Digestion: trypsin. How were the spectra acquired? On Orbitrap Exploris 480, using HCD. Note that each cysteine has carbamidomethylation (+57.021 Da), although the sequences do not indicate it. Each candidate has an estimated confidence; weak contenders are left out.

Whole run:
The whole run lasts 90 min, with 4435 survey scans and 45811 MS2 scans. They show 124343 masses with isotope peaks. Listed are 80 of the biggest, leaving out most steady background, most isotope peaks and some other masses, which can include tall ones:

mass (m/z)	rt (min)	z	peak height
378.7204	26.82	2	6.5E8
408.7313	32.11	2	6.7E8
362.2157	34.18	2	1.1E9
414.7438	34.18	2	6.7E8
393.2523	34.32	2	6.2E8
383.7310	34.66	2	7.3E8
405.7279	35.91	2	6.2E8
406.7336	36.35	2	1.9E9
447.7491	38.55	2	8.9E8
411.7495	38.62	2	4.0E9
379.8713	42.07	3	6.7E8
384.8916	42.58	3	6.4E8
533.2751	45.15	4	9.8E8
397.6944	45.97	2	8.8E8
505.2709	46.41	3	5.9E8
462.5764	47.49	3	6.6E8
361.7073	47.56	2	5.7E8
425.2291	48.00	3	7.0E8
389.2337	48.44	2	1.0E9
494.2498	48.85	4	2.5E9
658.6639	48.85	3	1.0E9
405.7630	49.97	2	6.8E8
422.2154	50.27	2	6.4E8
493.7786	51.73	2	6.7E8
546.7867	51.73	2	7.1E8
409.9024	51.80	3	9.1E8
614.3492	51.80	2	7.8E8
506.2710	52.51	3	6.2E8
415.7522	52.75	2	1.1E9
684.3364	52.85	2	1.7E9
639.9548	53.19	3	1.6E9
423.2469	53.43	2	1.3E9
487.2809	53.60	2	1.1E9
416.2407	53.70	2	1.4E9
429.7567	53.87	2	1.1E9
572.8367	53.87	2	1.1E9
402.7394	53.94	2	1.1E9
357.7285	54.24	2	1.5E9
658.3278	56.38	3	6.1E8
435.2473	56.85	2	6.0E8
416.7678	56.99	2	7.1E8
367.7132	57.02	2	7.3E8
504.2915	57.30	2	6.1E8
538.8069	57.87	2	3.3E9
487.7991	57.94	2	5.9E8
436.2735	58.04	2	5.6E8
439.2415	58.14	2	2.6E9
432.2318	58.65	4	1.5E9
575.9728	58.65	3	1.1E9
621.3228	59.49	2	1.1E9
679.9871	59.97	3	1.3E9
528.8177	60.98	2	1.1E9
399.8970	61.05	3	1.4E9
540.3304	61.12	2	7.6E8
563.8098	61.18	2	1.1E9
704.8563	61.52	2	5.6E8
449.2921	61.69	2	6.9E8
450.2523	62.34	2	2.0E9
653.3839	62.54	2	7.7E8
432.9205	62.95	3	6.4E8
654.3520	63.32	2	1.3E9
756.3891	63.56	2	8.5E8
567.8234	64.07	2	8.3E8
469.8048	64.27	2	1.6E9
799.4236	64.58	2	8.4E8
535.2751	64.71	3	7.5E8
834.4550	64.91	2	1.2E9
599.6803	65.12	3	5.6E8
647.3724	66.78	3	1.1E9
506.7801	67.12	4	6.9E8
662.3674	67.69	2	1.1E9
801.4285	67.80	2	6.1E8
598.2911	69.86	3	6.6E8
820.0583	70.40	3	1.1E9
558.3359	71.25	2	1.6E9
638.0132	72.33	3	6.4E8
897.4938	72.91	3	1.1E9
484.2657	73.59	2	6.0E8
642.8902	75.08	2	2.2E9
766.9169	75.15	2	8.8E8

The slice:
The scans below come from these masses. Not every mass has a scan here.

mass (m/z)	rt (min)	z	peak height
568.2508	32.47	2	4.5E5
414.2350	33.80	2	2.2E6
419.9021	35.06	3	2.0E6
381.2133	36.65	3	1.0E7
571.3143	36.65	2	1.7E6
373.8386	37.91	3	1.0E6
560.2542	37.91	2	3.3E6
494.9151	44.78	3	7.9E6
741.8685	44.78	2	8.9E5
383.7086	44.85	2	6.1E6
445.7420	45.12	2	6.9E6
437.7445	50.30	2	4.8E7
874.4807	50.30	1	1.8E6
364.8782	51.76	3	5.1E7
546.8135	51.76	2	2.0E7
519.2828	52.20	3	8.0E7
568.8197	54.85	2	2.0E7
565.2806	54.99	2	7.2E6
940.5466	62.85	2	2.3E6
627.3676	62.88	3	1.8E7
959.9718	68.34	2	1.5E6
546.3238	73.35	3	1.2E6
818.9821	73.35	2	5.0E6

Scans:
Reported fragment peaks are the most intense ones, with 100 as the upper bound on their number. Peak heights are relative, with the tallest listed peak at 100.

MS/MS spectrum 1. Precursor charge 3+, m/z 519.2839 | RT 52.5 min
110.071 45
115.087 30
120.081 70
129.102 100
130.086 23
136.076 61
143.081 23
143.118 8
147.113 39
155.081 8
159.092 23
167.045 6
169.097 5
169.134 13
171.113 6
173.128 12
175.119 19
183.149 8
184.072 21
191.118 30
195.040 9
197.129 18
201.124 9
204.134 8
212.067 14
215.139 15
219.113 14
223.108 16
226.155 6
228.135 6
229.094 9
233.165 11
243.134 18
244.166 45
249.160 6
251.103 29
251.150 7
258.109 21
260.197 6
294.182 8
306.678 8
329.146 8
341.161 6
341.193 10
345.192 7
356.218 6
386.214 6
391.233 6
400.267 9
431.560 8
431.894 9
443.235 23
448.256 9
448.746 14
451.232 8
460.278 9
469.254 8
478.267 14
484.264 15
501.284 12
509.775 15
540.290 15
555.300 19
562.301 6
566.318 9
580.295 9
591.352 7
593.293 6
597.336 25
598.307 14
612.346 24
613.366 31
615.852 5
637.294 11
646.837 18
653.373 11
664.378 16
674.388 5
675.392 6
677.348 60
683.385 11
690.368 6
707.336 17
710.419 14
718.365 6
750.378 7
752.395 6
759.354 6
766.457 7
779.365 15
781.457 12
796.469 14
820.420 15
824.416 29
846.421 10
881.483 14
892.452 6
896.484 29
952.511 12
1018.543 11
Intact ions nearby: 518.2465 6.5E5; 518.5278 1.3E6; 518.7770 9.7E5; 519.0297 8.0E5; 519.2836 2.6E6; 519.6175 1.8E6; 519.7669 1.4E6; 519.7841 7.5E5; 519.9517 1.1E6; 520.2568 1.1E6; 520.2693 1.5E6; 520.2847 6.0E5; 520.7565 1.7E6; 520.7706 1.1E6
Best match: unassigned

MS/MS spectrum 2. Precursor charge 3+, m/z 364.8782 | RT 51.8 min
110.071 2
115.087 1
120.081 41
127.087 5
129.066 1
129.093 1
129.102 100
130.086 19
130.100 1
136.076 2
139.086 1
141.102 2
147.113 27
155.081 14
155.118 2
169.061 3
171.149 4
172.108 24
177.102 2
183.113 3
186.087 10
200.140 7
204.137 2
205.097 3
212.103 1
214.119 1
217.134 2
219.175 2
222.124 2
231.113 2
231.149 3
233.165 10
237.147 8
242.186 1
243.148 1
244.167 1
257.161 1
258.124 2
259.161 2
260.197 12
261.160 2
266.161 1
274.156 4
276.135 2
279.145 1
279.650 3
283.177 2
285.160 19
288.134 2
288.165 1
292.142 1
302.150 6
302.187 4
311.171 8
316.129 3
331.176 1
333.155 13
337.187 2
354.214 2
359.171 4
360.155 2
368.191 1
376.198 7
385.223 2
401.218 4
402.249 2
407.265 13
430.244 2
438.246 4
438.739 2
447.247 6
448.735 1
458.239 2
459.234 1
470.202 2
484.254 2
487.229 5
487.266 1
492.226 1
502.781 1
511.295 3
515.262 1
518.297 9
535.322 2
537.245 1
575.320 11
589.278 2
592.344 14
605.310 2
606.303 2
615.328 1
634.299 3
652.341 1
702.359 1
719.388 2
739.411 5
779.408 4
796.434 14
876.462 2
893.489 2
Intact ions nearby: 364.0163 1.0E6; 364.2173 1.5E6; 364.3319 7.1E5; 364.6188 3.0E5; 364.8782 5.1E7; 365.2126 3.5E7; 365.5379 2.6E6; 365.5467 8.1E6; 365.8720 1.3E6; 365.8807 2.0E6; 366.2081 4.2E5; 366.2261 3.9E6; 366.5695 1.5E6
Best match: AKPGFGQFIK (prob. 0.99)
Labelled peaks:
- imm F, 120.081
- y1-H2O, 129.102
- y1-NH3, 130.086
- y1, 147.113
- b2-NH3, 183.113
- b2, 200.140
- y3(2+), 204.137
- y2-H2O, 242.186
- y2, 260.197
- internal KPG, 283.177
- y5-NH3(2+), 288.165
- internal PGF, 302.150
- internal FGQ, 333.155
- b4-NH3, 337.187
- b4, 354.214
- internal PGFG, 359.171
- y3, 407.265
- internal KPGF, 430.244
- y8-NH3(2+), 438.739
- y8(2+), 447.247
- b5-NH3, 484.254
- internal PGFGQ, 487.229
- y9-NH3(2+), 502.781
- y9(2+), 511.295
- y4-NH3, 518.297
- y4, 535.322
- y5-NH3, 575.320
- y5, 592.344
- internal PGFGQF, 634.299
- y6, 739.411
- y7-NH3, 779.408
- y7, 796.434
- y8-NH3, 876.462
- y8, 893.489

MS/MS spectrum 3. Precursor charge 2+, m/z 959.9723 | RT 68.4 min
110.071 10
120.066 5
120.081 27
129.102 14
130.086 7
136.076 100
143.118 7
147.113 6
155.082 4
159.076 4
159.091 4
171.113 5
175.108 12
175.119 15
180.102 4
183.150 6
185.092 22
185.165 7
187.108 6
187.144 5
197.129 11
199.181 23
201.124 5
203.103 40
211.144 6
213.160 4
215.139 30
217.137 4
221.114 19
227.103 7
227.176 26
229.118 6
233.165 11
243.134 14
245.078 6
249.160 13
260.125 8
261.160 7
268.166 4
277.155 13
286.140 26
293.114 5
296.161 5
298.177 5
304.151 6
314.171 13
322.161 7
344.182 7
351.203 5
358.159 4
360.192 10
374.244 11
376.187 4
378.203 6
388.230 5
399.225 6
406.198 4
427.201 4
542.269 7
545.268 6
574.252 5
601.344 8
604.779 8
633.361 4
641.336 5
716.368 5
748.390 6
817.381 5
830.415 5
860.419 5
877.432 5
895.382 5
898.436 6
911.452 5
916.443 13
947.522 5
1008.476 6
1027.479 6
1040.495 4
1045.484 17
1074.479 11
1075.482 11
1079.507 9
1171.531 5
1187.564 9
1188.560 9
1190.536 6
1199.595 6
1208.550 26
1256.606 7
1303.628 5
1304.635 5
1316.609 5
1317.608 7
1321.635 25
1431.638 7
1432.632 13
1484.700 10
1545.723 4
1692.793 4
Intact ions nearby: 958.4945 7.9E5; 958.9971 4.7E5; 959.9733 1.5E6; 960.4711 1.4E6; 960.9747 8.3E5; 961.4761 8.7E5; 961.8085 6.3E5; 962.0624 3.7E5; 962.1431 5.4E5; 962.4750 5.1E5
Best match: ELAMEDKVEYLYITTT (prob. 0.99)
Labelled peaks:
- y1, 120.066
- imm Y, 136.076
- y2-H2O, 203.103
- a2, 215.139
- y2, 221.114
- b2, 243.134
- b3-H2O, 296.161
- y3-H2O, 304.151
- b3, 314.171
- y3, 322.161
- internal YIT-H2O, 360.192
- internal YIT, 378.203
- internal EYL, 406.198
- b4-H2O, 427.201
- b5, 574.252
- b10(2+), 604.779
- b7, 817.381
- b8-H2O, 898.436
- b8, 916.443
- b9-H2O, 1027.479
- b9, 1045.484
- b10-H2O, 1190.536
- b10, 1208.550
- b11-H2O, 1303.628
- b11-H2O isotope, 1304.635
- b11, 1321.635
- b12, 1484.700

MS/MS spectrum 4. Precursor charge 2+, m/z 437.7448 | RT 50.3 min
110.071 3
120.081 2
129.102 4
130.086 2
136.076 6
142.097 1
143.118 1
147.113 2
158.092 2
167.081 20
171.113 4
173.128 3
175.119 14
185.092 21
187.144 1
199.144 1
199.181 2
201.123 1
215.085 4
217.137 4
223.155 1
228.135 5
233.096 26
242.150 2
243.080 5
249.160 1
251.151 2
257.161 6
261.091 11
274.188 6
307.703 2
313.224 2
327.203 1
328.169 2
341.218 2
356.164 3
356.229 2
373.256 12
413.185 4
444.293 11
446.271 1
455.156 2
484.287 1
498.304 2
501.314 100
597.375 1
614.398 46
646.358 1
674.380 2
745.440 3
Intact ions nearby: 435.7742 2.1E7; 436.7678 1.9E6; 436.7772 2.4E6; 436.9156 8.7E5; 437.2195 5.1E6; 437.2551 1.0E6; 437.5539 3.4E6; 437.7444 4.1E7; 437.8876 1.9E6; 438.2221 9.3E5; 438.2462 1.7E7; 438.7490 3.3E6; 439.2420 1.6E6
Best match: EMIGAVVR (prob. 0.99)
Labelled peaks:
- internal IG-CO, 143.118
- y1-NH3, 158.092
- internal IG, 171.113
- y1, 175.119
- internal VV, 199.144
- internal GAV, 228.135
- a2, 233.096
- internal IGA, 242.150
- b2-H2O, 243.080
- y2-NH3, 257.161
- b2, 261.091
- y2, 274.188
- y6(2+), 307.703
- internal GAVV, 327.203
- internal IGAV, 341.218
- b3-H2O, 356.164
- y3-NH3, 356.229
- y3, 373.256
- b4-H2O, 413.185
- y4, 444.293
- y5-NH3, 484.287
- y5, 501.314
- y6-NH3, 597.375
- y6, 614.398
- y7, 745.440

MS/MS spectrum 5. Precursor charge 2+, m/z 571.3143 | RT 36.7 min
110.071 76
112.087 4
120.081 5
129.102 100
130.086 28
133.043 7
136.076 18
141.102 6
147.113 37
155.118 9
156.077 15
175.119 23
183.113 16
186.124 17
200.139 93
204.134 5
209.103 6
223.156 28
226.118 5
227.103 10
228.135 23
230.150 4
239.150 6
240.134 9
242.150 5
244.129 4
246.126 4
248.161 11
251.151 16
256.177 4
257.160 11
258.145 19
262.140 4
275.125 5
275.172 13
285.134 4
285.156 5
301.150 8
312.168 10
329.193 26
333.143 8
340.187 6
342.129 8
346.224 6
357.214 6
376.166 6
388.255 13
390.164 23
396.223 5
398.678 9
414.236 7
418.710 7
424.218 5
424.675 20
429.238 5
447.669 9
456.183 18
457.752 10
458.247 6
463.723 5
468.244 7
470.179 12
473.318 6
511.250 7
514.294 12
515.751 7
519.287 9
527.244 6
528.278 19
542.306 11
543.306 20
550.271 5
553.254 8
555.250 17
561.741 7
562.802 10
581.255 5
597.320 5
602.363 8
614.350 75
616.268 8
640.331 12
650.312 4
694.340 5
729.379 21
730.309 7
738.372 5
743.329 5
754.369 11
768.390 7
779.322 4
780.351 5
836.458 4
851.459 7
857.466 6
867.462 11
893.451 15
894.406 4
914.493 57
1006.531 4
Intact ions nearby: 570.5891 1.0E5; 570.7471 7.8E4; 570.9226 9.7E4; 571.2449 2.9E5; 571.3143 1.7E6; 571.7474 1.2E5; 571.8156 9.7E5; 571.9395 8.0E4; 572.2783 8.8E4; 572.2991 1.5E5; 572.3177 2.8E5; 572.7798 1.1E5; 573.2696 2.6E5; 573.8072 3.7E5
Best match: NLGKDPEIQK (prob. 0.99)
Labelled peaks:
- y1-H2O, 129.102
- y1-NH3, 130.086
- y1, 147.113
- a2, 200.139
- b2, 228.135
- a3, 257.160
- y2-NH3, 258.145
- y2, 275.172
- b3, 285.156
- internal GKD, 301.150
- internal PEI, 340.187
- internal DPE, 342.129
- y3, 388.255
- b4-NH3, 396.223
- internal LGKD, 414.236
- y7(2+), 429.238
- y8(2+), 457.752
- internal PEIQ, 468.244
- b5-NH3, 511.250
- y9(2+), 514.294
- b5, 528.278
- prec-NH3(2+), 562.802
- y5-NH3, 597.320
- y5, 614.350
- y6, 729.379
- b7, 754.369
- y7, 857.466
- b8, 867.462
- y8, 914.493

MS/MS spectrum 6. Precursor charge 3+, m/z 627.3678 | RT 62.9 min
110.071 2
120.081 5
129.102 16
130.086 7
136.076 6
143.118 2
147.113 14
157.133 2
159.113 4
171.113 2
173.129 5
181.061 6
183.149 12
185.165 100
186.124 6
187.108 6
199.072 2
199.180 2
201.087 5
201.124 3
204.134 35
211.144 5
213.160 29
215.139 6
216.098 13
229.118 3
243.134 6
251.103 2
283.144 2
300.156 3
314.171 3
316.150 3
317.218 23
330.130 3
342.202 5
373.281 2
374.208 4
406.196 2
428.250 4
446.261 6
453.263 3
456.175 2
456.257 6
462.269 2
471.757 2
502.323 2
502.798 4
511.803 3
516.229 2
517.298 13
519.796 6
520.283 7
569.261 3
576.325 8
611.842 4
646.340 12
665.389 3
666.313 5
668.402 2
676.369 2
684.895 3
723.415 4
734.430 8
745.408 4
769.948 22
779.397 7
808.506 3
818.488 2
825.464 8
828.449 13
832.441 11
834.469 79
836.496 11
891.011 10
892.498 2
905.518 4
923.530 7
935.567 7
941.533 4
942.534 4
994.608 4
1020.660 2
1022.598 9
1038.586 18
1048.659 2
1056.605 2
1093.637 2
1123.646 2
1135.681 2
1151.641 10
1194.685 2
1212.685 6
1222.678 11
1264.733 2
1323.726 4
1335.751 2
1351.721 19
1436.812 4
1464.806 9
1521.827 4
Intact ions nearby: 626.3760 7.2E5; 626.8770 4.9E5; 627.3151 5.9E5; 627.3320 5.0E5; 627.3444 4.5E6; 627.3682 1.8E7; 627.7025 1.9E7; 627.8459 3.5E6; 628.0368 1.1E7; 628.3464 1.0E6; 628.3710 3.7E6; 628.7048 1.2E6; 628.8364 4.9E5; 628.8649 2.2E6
Best match: VIEAVRPLGISVEAELGK (prob. 0.99)
Labelled peaks:
- y1-H2O, 129.102
- y1-NH3, 130.086
- internal AV-CO, 143.118
- y1, 147.113
- y3(2+), 159.113
- internal AV, 171.113
- internal IS-CO, 173.129
- internal PL-CO, 183.149
- a2, 185.165
- y2-H2O, 186.124
- y2-NH3, 187.108
- internal EA, 201.087
- internal IS, 201.124
- y2, 204.134
- internal PL, 211.144
- b2, 213.160
- internal IE-CO, 215.139
- internal VE, 229.118
- internal IE, 243.134
- internal EAV, 300.156
- internal IEA, 314.171
- internal SVE, 316.150
- y3, 317.218
- internal EAE, 330.130
- b3, 342.202
- y4-H2O, 428.250
- y4, 446.261
- internal EAVR, 456.257
- y5, 517.298
- y6, 646.340
- b6, 668.402
- y13(2+), 684.895
- y14(2+), 734.430
- y7, 745.408
- y15(2+), 769.948
- y16-H2O(2+), 825.464
- y8, 832.441
- y16(2+), 834.469
- y17(2+), 891.011
- b9, 935.567
- a10, 1020.660
- b10, 1048.659
- b11, 1135.681
- y12, 1212.685

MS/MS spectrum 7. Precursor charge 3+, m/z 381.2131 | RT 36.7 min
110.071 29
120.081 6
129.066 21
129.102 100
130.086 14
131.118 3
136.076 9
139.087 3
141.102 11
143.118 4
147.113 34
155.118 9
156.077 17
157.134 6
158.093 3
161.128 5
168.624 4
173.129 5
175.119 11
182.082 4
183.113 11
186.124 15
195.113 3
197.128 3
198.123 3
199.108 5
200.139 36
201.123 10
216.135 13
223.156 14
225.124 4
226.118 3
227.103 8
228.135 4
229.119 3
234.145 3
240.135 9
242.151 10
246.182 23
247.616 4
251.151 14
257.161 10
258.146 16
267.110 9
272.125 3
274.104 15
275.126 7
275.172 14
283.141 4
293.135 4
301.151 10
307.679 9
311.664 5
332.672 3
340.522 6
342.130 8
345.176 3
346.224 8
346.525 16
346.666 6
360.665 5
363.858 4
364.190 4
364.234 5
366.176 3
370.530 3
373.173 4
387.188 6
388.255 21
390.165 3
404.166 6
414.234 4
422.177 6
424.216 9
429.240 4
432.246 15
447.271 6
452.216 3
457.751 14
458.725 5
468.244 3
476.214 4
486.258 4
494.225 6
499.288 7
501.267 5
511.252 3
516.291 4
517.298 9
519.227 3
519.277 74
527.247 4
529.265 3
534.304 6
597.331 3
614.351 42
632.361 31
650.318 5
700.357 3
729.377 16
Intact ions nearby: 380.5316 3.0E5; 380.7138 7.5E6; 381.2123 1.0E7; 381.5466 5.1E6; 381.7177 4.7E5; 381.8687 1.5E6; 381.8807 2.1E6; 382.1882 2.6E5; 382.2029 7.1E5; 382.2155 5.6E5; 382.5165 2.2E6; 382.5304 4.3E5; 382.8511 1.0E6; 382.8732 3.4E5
Same neutral mass as scan 5, at another charge and at about the same time. Recurring here: that scan's b2, y1, y2, y3, y5, y6, y7(2+) and y8(2+).
Best match: NLGKDPEIQK (prob. 0.99)
Labelled peaks:
- y1-H2O, 129.102
- y1-NH3, 130.086
- y1, 147.113
- b4-H2O(2+), 198.123
- a2, 200.139
- b2, 228.135
- a3, 257.161
- y2-NH3, 258.146
- y2, 275.172
- internal GKD, 301.151
- y5(2+), 307.679
- internal DPE, 342.130
- y3, 388.255
- internal LGKD, 414.234
- y7(2+), 429.240
- y8(2+), 457.751
- internal PEIQ, 468.244
- y4-H2O, 499.288
- b5-NH3, 511.252
- y4, 517.298
- y5-NH3, 597.331
- y5, 614.351
- y6, 729.377

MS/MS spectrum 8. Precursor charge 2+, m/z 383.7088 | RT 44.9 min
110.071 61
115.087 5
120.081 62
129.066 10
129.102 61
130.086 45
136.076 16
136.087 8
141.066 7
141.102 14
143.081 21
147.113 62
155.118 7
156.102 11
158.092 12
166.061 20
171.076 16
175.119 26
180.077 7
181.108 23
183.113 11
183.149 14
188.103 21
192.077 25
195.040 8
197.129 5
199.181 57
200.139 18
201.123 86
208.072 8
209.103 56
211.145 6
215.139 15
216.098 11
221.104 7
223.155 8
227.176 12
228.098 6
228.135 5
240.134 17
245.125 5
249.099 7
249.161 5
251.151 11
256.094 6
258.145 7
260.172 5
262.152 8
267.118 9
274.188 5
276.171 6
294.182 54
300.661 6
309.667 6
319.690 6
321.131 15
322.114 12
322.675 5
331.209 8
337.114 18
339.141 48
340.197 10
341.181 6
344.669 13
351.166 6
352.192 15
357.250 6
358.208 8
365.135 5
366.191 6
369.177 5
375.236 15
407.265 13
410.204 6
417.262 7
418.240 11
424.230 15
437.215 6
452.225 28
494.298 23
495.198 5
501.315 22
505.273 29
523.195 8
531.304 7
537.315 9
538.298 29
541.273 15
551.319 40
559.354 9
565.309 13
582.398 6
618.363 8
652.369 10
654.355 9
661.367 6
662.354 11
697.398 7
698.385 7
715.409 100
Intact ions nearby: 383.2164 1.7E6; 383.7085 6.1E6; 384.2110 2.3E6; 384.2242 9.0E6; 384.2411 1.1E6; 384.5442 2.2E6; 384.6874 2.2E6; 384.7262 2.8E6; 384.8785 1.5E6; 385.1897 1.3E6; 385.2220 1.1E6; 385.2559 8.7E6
Best match: NTGSLFK (prob. 0.95)
Labelled peaks:
- imm F, 120.081
- y1-H2O, 129.102
- y1-NH3, 130.086
- y1, 147.113
- a2, 188.103
- b2, 216.098
- internal GSL-H2O, 240.134
- a3, 245.125
- b3-NH3, 256.094
- internal GSL, 258.145
- y2-H2O, 276.171
- y2, 294.182
- y3, 407.265
- y4, 494.298
- y5, 551.319
- y6, 652.369

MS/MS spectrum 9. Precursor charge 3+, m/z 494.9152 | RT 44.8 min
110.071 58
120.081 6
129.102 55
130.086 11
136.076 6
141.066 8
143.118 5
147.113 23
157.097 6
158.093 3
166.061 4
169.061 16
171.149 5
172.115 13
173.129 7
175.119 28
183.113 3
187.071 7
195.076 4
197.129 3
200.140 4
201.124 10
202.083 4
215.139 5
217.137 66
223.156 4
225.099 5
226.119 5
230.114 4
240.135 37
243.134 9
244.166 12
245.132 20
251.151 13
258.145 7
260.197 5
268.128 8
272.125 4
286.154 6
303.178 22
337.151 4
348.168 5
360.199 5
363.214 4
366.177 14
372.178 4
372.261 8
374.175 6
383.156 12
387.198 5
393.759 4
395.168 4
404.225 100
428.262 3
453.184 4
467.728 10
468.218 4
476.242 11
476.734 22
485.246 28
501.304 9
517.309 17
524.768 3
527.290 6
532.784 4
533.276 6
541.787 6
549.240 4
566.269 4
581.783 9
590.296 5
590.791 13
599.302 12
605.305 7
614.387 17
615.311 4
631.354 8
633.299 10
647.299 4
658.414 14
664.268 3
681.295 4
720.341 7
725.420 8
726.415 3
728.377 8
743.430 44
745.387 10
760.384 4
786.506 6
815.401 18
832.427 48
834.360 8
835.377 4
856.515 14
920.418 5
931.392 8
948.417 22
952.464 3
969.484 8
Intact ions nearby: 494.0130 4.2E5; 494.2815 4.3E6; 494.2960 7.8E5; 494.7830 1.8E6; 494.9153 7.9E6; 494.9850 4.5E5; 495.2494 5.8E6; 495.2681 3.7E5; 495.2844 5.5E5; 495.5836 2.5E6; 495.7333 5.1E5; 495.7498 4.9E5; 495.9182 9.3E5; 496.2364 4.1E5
Best match: EGVDLHSNNLTQR (prob. 0.99)
Labelled peaks:
- imm H, 110.071
- internal GV-CO, 129.102
- internal GV, 157.097
- y1-NH3, 158.093
- b2-H2O, 169.061
- y1, 175.119
- b2, 187.071
- internal LT-H2O, 197.129
- internal SN, 202.083
- internal LT, 215.139
- internal LH-CO, 223.156
- internal HS, 225.099
- internal TQ, 230.114
- internal LH, 251.151
- a3, 258.145
- b3-H2O, 268.128
- internal GVD, 272.125
- y2-NH3, 286.154
- y2, 303.178
- internal DLH, 366.177
- b4-H2O, 383.156
- y3-NH3, 387.198
- y3, 404.225
- internal HSNN, 453.184
- y8-H2O(2+), 476.242
- y8-NH3(2+), 476.734
- y8(2+), 485.246
- y4, 517.309
- y9-H2O(2+), 532.784
- y9-NH3(2+), 533.276
- y9(2+), 541.787
- b11-H2O(2+), 581.783
- y10-H2O(2+), 590.296
- y10(2+), 599.302
- y5, 631.354
- b6-H2O, 633.299
- y7-NH3, 815.401
- y7, 832.427
- b9-H2O, 948.417
- y8-NH3, 952.464
- y8, 969.484

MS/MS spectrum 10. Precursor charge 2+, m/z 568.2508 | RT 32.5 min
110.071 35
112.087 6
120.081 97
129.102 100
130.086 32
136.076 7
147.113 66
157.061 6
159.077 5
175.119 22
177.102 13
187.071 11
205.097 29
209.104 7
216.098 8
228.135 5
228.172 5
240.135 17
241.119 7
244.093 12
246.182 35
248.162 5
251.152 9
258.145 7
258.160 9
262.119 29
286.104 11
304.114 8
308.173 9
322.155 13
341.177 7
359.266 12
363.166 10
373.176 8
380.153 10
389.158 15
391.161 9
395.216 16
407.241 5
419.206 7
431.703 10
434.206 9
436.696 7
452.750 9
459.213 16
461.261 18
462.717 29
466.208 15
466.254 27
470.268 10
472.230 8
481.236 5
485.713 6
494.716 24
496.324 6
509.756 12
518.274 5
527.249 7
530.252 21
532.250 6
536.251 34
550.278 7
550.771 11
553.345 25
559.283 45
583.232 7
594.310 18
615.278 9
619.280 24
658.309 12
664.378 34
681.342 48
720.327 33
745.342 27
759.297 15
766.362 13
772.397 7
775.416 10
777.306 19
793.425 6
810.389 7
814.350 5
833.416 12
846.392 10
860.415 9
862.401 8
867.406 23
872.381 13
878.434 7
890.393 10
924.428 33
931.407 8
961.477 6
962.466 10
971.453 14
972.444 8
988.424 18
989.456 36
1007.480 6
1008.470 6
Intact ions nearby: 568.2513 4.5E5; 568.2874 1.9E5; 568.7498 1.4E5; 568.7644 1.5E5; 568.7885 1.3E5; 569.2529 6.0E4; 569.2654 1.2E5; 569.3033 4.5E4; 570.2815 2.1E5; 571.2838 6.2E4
Best match: FGGESQAHM(ox)R (prob. 0.99)
Labelled peaks:
- imm H, 110.071
- imm R-NH3, 112.087
- imm F, 120.081
- y1, 175.119
- a2, 177.102
- b2, 205.097
- internal GGE, 244.093
- b3, 262.119
- y2, 322.155
- y6-CH4SO(2+), 341.177
- a4, 363.166
- y6(2+), 373.176
- b4, 391.161
- y3-CH4SO, 395.216
- y8-CH4SO(2+), 434.206
- y3, 459.213
- y9-CH4SO(2+), 462.717
- y8(2+), 466.208
- y4-CH4SO, 466.254
- y9-H2O(2+), 485.713
- y9(2+), 494.716
- y4, 530.252
- prec-CH4SO(2+), 536.251
- y5-CH4SO, 594.310
- y5, 658.309
- y6-CH4SO, 681.342
- y6, 745.342
- y7-CH4SO, 810.389
- b8, 814.350
- y8-CH4SO, 867.406
- y9-CH4SO, 924.428
- y8, 931.407
- y9, 988.424

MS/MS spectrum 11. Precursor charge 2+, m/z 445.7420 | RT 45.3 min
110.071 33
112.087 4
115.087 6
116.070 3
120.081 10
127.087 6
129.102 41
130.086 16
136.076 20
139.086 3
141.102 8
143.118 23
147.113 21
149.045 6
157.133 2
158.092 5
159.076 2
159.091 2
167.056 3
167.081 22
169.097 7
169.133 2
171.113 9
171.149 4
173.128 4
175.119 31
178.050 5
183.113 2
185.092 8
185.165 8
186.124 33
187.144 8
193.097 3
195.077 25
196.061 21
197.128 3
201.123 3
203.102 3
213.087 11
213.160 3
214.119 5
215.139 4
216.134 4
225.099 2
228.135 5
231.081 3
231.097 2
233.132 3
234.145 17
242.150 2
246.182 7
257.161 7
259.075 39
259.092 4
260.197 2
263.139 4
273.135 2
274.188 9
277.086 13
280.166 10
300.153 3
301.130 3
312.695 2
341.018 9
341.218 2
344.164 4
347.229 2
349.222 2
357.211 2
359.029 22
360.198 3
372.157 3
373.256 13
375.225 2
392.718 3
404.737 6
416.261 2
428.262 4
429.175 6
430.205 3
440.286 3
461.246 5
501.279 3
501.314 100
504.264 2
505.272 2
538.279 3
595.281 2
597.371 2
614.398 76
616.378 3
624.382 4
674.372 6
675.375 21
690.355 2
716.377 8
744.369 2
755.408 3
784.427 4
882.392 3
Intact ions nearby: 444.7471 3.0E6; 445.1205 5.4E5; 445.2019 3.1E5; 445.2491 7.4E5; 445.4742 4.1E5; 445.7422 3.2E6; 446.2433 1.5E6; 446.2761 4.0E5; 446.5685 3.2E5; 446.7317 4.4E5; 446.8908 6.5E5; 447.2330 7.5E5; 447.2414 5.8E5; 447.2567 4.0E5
Against scan 4, this peptide measures about 15.99 Da heavier. Shared peaks include scan 4's y1, y2, y3, y5 and y6. Moved by the same mass: scan 4's b2 to 277.086.
Best match: EM(ox)IGAVVR (prob. 0.98)
Labelled peaks:
- imm R-NH3, 112.087
- y1-NH3, 158.092
- y1, 175.119
- b2-CH4SO, 213.087
- internal GAV, 228.135
- internal IGA, 242.150
- y2-NH3, 257.161
- b2-H2O, 259.075
- y2, 274.188
- b2, 277.086
- internal IGAV, 341.218
- b3-H2O, 372.157
- y3, 373.256
- y5, 501.314
- y6-NH3, 597.371
- y6, 614.398

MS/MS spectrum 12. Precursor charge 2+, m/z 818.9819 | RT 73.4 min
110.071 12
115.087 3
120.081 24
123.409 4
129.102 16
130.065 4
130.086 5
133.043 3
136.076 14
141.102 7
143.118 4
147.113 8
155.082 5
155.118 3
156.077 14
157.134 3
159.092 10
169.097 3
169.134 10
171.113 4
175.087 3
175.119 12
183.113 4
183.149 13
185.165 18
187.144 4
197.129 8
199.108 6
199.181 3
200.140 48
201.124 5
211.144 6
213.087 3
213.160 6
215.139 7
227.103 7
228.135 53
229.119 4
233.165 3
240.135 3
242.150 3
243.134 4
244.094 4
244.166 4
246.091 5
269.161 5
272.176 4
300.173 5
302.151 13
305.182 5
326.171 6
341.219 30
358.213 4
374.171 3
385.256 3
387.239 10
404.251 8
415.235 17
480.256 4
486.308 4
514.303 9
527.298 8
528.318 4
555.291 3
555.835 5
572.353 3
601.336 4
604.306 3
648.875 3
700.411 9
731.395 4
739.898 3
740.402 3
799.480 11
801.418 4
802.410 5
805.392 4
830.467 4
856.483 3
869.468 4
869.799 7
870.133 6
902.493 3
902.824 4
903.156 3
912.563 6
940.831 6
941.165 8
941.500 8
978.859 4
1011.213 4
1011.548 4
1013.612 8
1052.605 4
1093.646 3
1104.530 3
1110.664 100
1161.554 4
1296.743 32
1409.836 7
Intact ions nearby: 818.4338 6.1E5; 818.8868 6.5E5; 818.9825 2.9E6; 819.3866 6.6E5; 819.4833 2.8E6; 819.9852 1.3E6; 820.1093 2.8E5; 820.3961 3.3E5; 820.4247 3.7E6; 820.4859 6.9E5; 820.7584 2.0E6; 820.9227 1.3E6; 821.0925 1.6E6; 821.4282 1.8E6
Best match: NIIWPTLVQVNIAR (prob. 0.99)
Labelled peaks:
- imm W, 159.092
- internal PT-CO, 171.113
- y1, 175.119
- internal LV-CO, 185.165
- internal TL-CO, 187.144
- internal TL-H2O, 197.129
- internal PT, 199.108
- a2, 200.140
- internal LV, 213.160
- internal TL, 215.139
- b2, 228.135
- internal IW-CO, 272.176
- internal IW, 300.173
- b3, 341.219
- b4, 527.298
- y10(2+), 555.835
- y5, 572.353
- y11(2+), 648.875
- y6, 700.411
- y7, 799.480
- y8, 912.563
- y9, 1013.612
- y10-NH3, 1093.646
- y10, 1110.664
- y11, 1296.743
- y12, 1409.836

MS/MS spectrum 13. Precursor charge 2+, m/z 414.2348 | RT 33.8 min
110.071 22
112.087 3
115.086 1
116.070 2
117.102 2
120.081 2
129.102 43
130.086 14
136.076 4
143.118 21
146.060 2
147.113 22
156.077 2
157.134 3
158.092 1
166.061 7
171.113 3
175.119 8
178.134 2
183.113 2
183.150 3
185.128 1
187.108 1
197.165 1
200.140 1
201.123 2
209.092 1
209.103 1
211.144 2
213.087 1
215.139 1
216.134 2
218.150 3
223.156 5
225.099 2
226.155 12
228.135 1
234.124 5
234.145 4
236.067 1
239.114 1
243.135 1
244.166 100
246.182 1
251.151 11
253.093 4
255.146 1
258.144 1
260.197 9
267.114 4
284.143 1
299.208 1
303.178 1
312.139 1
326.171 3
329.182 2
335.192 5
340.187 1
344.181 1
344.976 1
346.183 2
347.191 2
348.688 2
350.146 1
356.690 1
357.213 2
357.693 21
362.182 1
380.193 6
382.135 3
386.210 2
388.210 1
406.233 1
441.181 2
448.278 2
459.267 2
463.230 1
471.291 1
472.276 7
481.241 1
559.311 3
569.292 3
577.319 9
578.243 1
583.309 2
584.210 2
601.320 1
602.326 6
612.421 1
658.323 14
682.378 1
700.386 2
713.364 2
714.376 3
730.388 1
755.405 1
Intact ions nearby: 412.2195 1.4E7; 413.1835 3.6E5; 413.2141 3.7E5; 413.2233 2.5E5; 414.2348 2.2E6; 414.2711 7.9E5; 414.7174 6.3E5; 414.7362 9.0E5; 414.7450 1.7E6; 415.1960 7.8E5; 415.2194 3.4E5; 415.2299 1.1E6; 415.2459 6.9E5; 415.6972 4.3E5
Best match: LHEITSK (prob. 0.99)
Labelled peaks:
- imm H, 110.071
- y1-H2O, 129.102
- y1-NH3, 130.086
- y1, 147.113
- y2-H2O, 216.134
- a2, 223.156
- y2, 234.145
- b2, 251.151
- internal EIT-H2O, 326.171
- y3, 335.192
- internal EIT, 344.181
- y6-H2O(2+), 348.688
- y6(2+), 357.693
- b3-H2O, 362.182
- b3, 380.193
- y4, 448.278
- internal HEIT, 481.241
- y5-H2O, 559.311
- y5, 577.319
- y6, 714.376

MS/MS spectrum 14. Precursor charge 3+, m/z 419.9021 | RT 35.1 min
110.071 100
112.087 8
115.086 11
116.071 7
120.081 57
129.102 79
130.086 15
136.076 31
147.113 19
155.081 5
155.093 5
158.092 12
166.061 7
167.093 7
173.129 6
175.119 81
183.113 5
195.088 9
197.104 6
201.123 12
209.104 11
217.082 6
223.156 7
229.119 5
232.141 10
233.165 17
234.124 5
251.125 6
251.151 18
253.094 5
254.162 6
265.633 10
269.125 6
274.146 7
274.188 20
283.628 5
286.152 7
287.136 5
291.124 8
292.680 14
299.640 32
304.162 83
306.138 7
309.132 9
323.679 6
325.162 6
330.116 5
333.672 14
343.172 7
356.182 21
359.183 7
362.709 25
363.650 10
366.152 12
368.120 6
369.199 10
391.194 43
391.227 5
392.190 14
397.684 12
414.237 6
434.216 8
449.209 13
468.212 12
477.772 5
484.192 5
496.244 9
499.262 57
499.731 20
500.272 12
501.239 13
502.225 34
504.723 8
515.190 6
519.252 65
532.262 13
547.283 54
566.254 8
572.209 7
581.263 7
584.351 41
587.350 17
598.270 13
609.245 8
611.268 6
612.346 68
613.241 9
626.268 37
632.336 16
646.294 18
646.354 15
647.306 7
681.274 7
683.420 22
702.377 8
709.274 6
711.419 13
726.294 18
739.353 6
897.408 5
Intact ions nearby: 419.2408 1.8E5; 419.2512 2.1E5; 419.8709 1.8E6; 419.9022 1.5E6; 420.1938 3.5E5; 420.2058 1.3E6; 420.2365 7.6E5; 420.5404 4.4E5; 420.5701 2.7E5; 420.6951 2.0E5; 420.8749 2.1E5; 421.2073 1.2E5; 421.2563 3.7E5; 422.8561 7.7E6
Best match: GREVGLVKDER (prob. 0.99)
Labelled peaks:
- imm R-NH3, 112.087
- y1-NH3, 158.092
- y1, 175.119
- b2-NH3, 197.104
- y4-NH3(2+), 265.633
- y4(2+), 274.146
- y2-H2O, 286.152
- y2-NH3, 287.136
- y2, 304.162
- y5(2+), 323.679
- b3-H2O, 325.162
- b3, 343.172
- b9(2+), 477.772
- b5, 499.262
- y4, 547.283
- a6, 584.351
- b6, 612.346
- y5, 646.354
- a7, 683.420
- b7, 711.419

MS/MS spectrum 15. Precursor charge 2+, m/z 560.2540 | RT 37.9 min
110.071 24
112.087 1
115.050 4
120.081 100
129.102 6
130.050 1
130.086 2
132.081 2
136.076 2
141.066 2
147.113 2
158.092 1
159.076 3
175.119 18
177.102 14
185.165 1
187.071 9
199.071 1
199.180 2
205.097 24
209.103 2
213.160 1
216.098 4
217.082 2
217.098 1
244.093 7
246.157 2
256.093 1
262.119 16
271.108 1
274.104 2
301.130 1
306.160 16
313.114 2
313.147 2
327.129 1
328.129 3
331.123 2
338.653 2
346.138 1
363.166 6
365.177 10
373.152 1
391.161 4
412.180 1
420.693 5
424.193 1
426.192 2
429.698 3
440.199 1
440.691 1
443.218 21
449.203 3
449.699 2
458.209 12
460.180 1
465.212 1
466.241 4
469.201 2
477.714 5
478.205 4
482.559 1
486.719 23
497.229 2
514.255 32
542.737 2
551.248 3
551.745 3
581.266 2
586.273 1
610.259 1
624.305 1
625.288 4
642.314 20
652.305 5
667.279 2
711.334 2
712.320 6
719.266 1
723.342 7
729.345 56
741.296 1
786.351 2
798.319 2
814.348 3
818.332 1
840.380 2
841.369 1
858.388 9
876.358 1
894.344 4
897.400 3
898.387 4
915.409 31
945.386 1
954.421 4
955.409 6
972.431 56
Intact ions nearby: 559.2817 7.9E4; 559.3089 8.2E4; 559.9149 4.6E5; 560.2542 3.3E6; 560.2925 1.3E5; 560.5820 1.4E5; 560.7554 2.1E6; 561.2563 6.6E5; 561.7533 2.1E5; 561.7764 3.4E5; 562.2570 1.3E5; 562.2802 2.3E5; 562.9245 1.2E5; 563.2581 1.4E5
Compared with scan 10, the neutral mass is about 15.99 Da lighter. The peaks in common include that scan's b2, b3, b4, b8 and y1. Moved by the same mass: scan 10's y2 to 306.160, y3 to 443.218, y4 to 514.255, y5 to 642.314, y6 to 729.345.
Best match: FGGESQAHMR (prob. 0.99)
Labelled peaks:
- imm H, 110.071
- imm R-NH3, 112.087
- internal GG, 115.050
- imm F, 120.081
- y1-NH3, 158.092
- internal GE-CO, 159.076
- y1, 175.119
- a2, 177.102
- internal GE, 187.071
- internal ES-H2O, 199.071
- b2, 205.097
- internal AH, 209.103
- internal SQ, 216.098
- internal ES, 217.082
- internal GGE, 244.093
- internal GES-H2O, 256.093
- b3, 262.119
- internal GES, 274.104
- y2, 306.160
- y5-NH3(2+), 313.147
- internal GGES, 331.123
- a4, 363.166
- y6(2+), 365.177
- b4-H2O, 373.152
- b4, 391.161
- y7-H2O(2+), 420.693
- internal SQAH, 424.193
- y3-NH3, 426.192
- y7(2+), 429.698
- y3, 443.218
- y8-H2O(2+), 449.203
- y8-NH3(2+), 449.699
- y8(2+), 458.209
- b5-H2O, 460.180
- y9-H2O(2+), 477.714
- y9-NH3(2+), 478.205
- y9(2+), 486.719
- y4-NH3, 497.229
- y4, 514.255
- prec-H2O(2+), 551.248
- prec-NH3(2+), 551.745
- y5-NH3, 625.288
- y5, 642.314
- y6-H2O, 711.334
- y6-NH3, 712.320
- y6, 729.345
- a8, 786.351
- b8, 814.348
- y7-H2O, 840.380
- y7-NH3, 841.369
- y7, 858.388
- y8-H2O, 897.400
- y8-NH3, 898.387
- y8, 915.409
- b9, 945.386
- y9-H2O, 954.421
- y9-NH3, 955.409
- y9, 972.431

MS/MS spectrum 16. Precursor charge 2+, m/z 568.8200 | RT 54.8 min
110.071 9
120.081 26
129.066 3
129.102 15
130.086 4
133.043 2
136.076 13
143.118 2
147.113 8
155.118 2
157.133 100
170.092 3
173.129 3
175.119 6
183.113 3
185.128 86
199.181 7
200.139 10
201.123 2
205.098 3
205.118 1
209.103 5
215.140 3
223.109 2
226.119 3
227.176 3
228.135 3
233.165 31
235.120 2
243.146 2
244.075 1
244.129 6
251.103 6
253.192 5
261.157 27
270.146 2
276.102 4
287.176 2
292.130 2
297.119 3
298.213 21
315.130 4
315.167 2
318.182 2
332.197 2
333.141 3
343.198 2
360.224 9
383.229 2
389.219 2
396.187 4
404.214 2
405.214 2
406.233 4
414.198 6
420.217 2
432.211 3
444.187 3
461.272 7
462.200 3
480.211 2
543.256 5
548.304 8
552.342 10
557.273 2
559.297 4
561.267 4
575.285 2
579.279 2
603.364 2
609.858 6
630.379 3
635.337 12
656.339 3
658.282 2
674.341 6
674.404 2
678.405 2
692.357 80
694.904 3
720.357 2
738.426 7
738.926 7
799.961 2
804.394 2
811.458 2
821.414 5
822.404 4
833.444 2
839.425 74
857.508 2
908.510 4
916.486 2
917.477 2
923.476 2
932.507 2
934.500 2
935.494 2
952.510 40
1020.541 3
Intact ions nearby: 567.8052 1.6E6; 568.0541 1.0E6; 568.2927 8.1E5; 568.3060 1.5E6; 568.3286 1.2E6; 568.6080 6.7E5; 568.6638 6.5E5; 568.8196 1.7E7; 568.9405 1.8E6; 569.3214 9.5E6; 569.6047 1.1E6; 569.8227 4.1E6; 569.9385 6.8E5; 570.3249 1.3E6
Best match: AILFGSSTVNK (prob. 0.99)
Labelled peaks:
- imm F, 120.081
- y1-H2O, 129.102
- y1-NH3, 130.086
- y1, 147.113
- a2, 157.133
- internal TV-CO, 173.129
- internal TV-H2O, 183.113
- b2, 185.128
- internal IL-CO, 199.181
- internal TV, 201.123
- internal FG, 205.098
- internal IL, 227.176
- y2-H2O, 243.146
- y2-NH3, 244.129
- y2, 261.157
- internal FGS, 292.130
- b3, 298.213
- internal TVN, 315.167
- internal LFG, 318.182
- internal GSST, 333.141
- y3-NH3, 343.198
- y3, 360.224
- internal LFGS, 405.214
- y8(2+), 420.217
- y4, 461.272
- y5, 548.304
- y6, 635.337
- y7-H2O, 674.341
- y7, 692.357
- y8-H2O, 821.414
- y8-NH3, 822.404
- y8, 839.425
- y9-H2O, 934.500
- y9, 952.510

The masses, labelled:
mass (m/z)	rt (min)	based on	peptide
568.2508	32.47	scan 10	FGGESQAHM(ox)R
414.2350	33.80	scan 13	LHEITSK
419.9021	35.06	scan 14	GREVGLVKDER
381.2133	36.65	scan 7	NLGKDPEIQK
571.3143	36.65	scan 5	NLGKDPEIQK
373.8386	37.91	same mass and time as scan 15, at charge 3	FGGESQAHMR
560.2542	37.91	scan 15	FGGESQAHMR
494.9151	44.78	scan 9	EGVDLHSNNLTQR
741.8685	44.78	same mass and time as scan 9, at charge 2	EGVDLHSNNLTQR
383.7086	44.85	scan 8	NTGSLFK
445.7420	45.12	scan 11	EM(ox)IGAVVR
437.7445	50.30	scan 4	EMIGAVVR
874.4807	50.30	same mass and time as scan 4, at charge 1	EMIGAVVR
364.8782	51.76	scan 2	AKPGFGQFIK
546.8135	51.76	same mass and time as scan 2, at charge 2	AKPGFGQFIK
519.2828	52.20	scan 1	unassigned
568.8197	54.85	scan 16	AILFGSSTVNK
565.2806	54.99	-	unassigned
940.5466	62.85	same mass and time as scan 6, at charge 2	VIEAVRPLGISVEAELGK
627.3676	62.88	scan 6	VIEAVRPLGISVEAELGK
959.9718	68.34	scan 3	ELAMEDKVEYLYITTT
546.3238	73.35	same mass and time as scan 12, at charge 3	NIIWPTLVQVNIAR
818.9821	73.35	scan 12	NIIWPTLVQVNIAR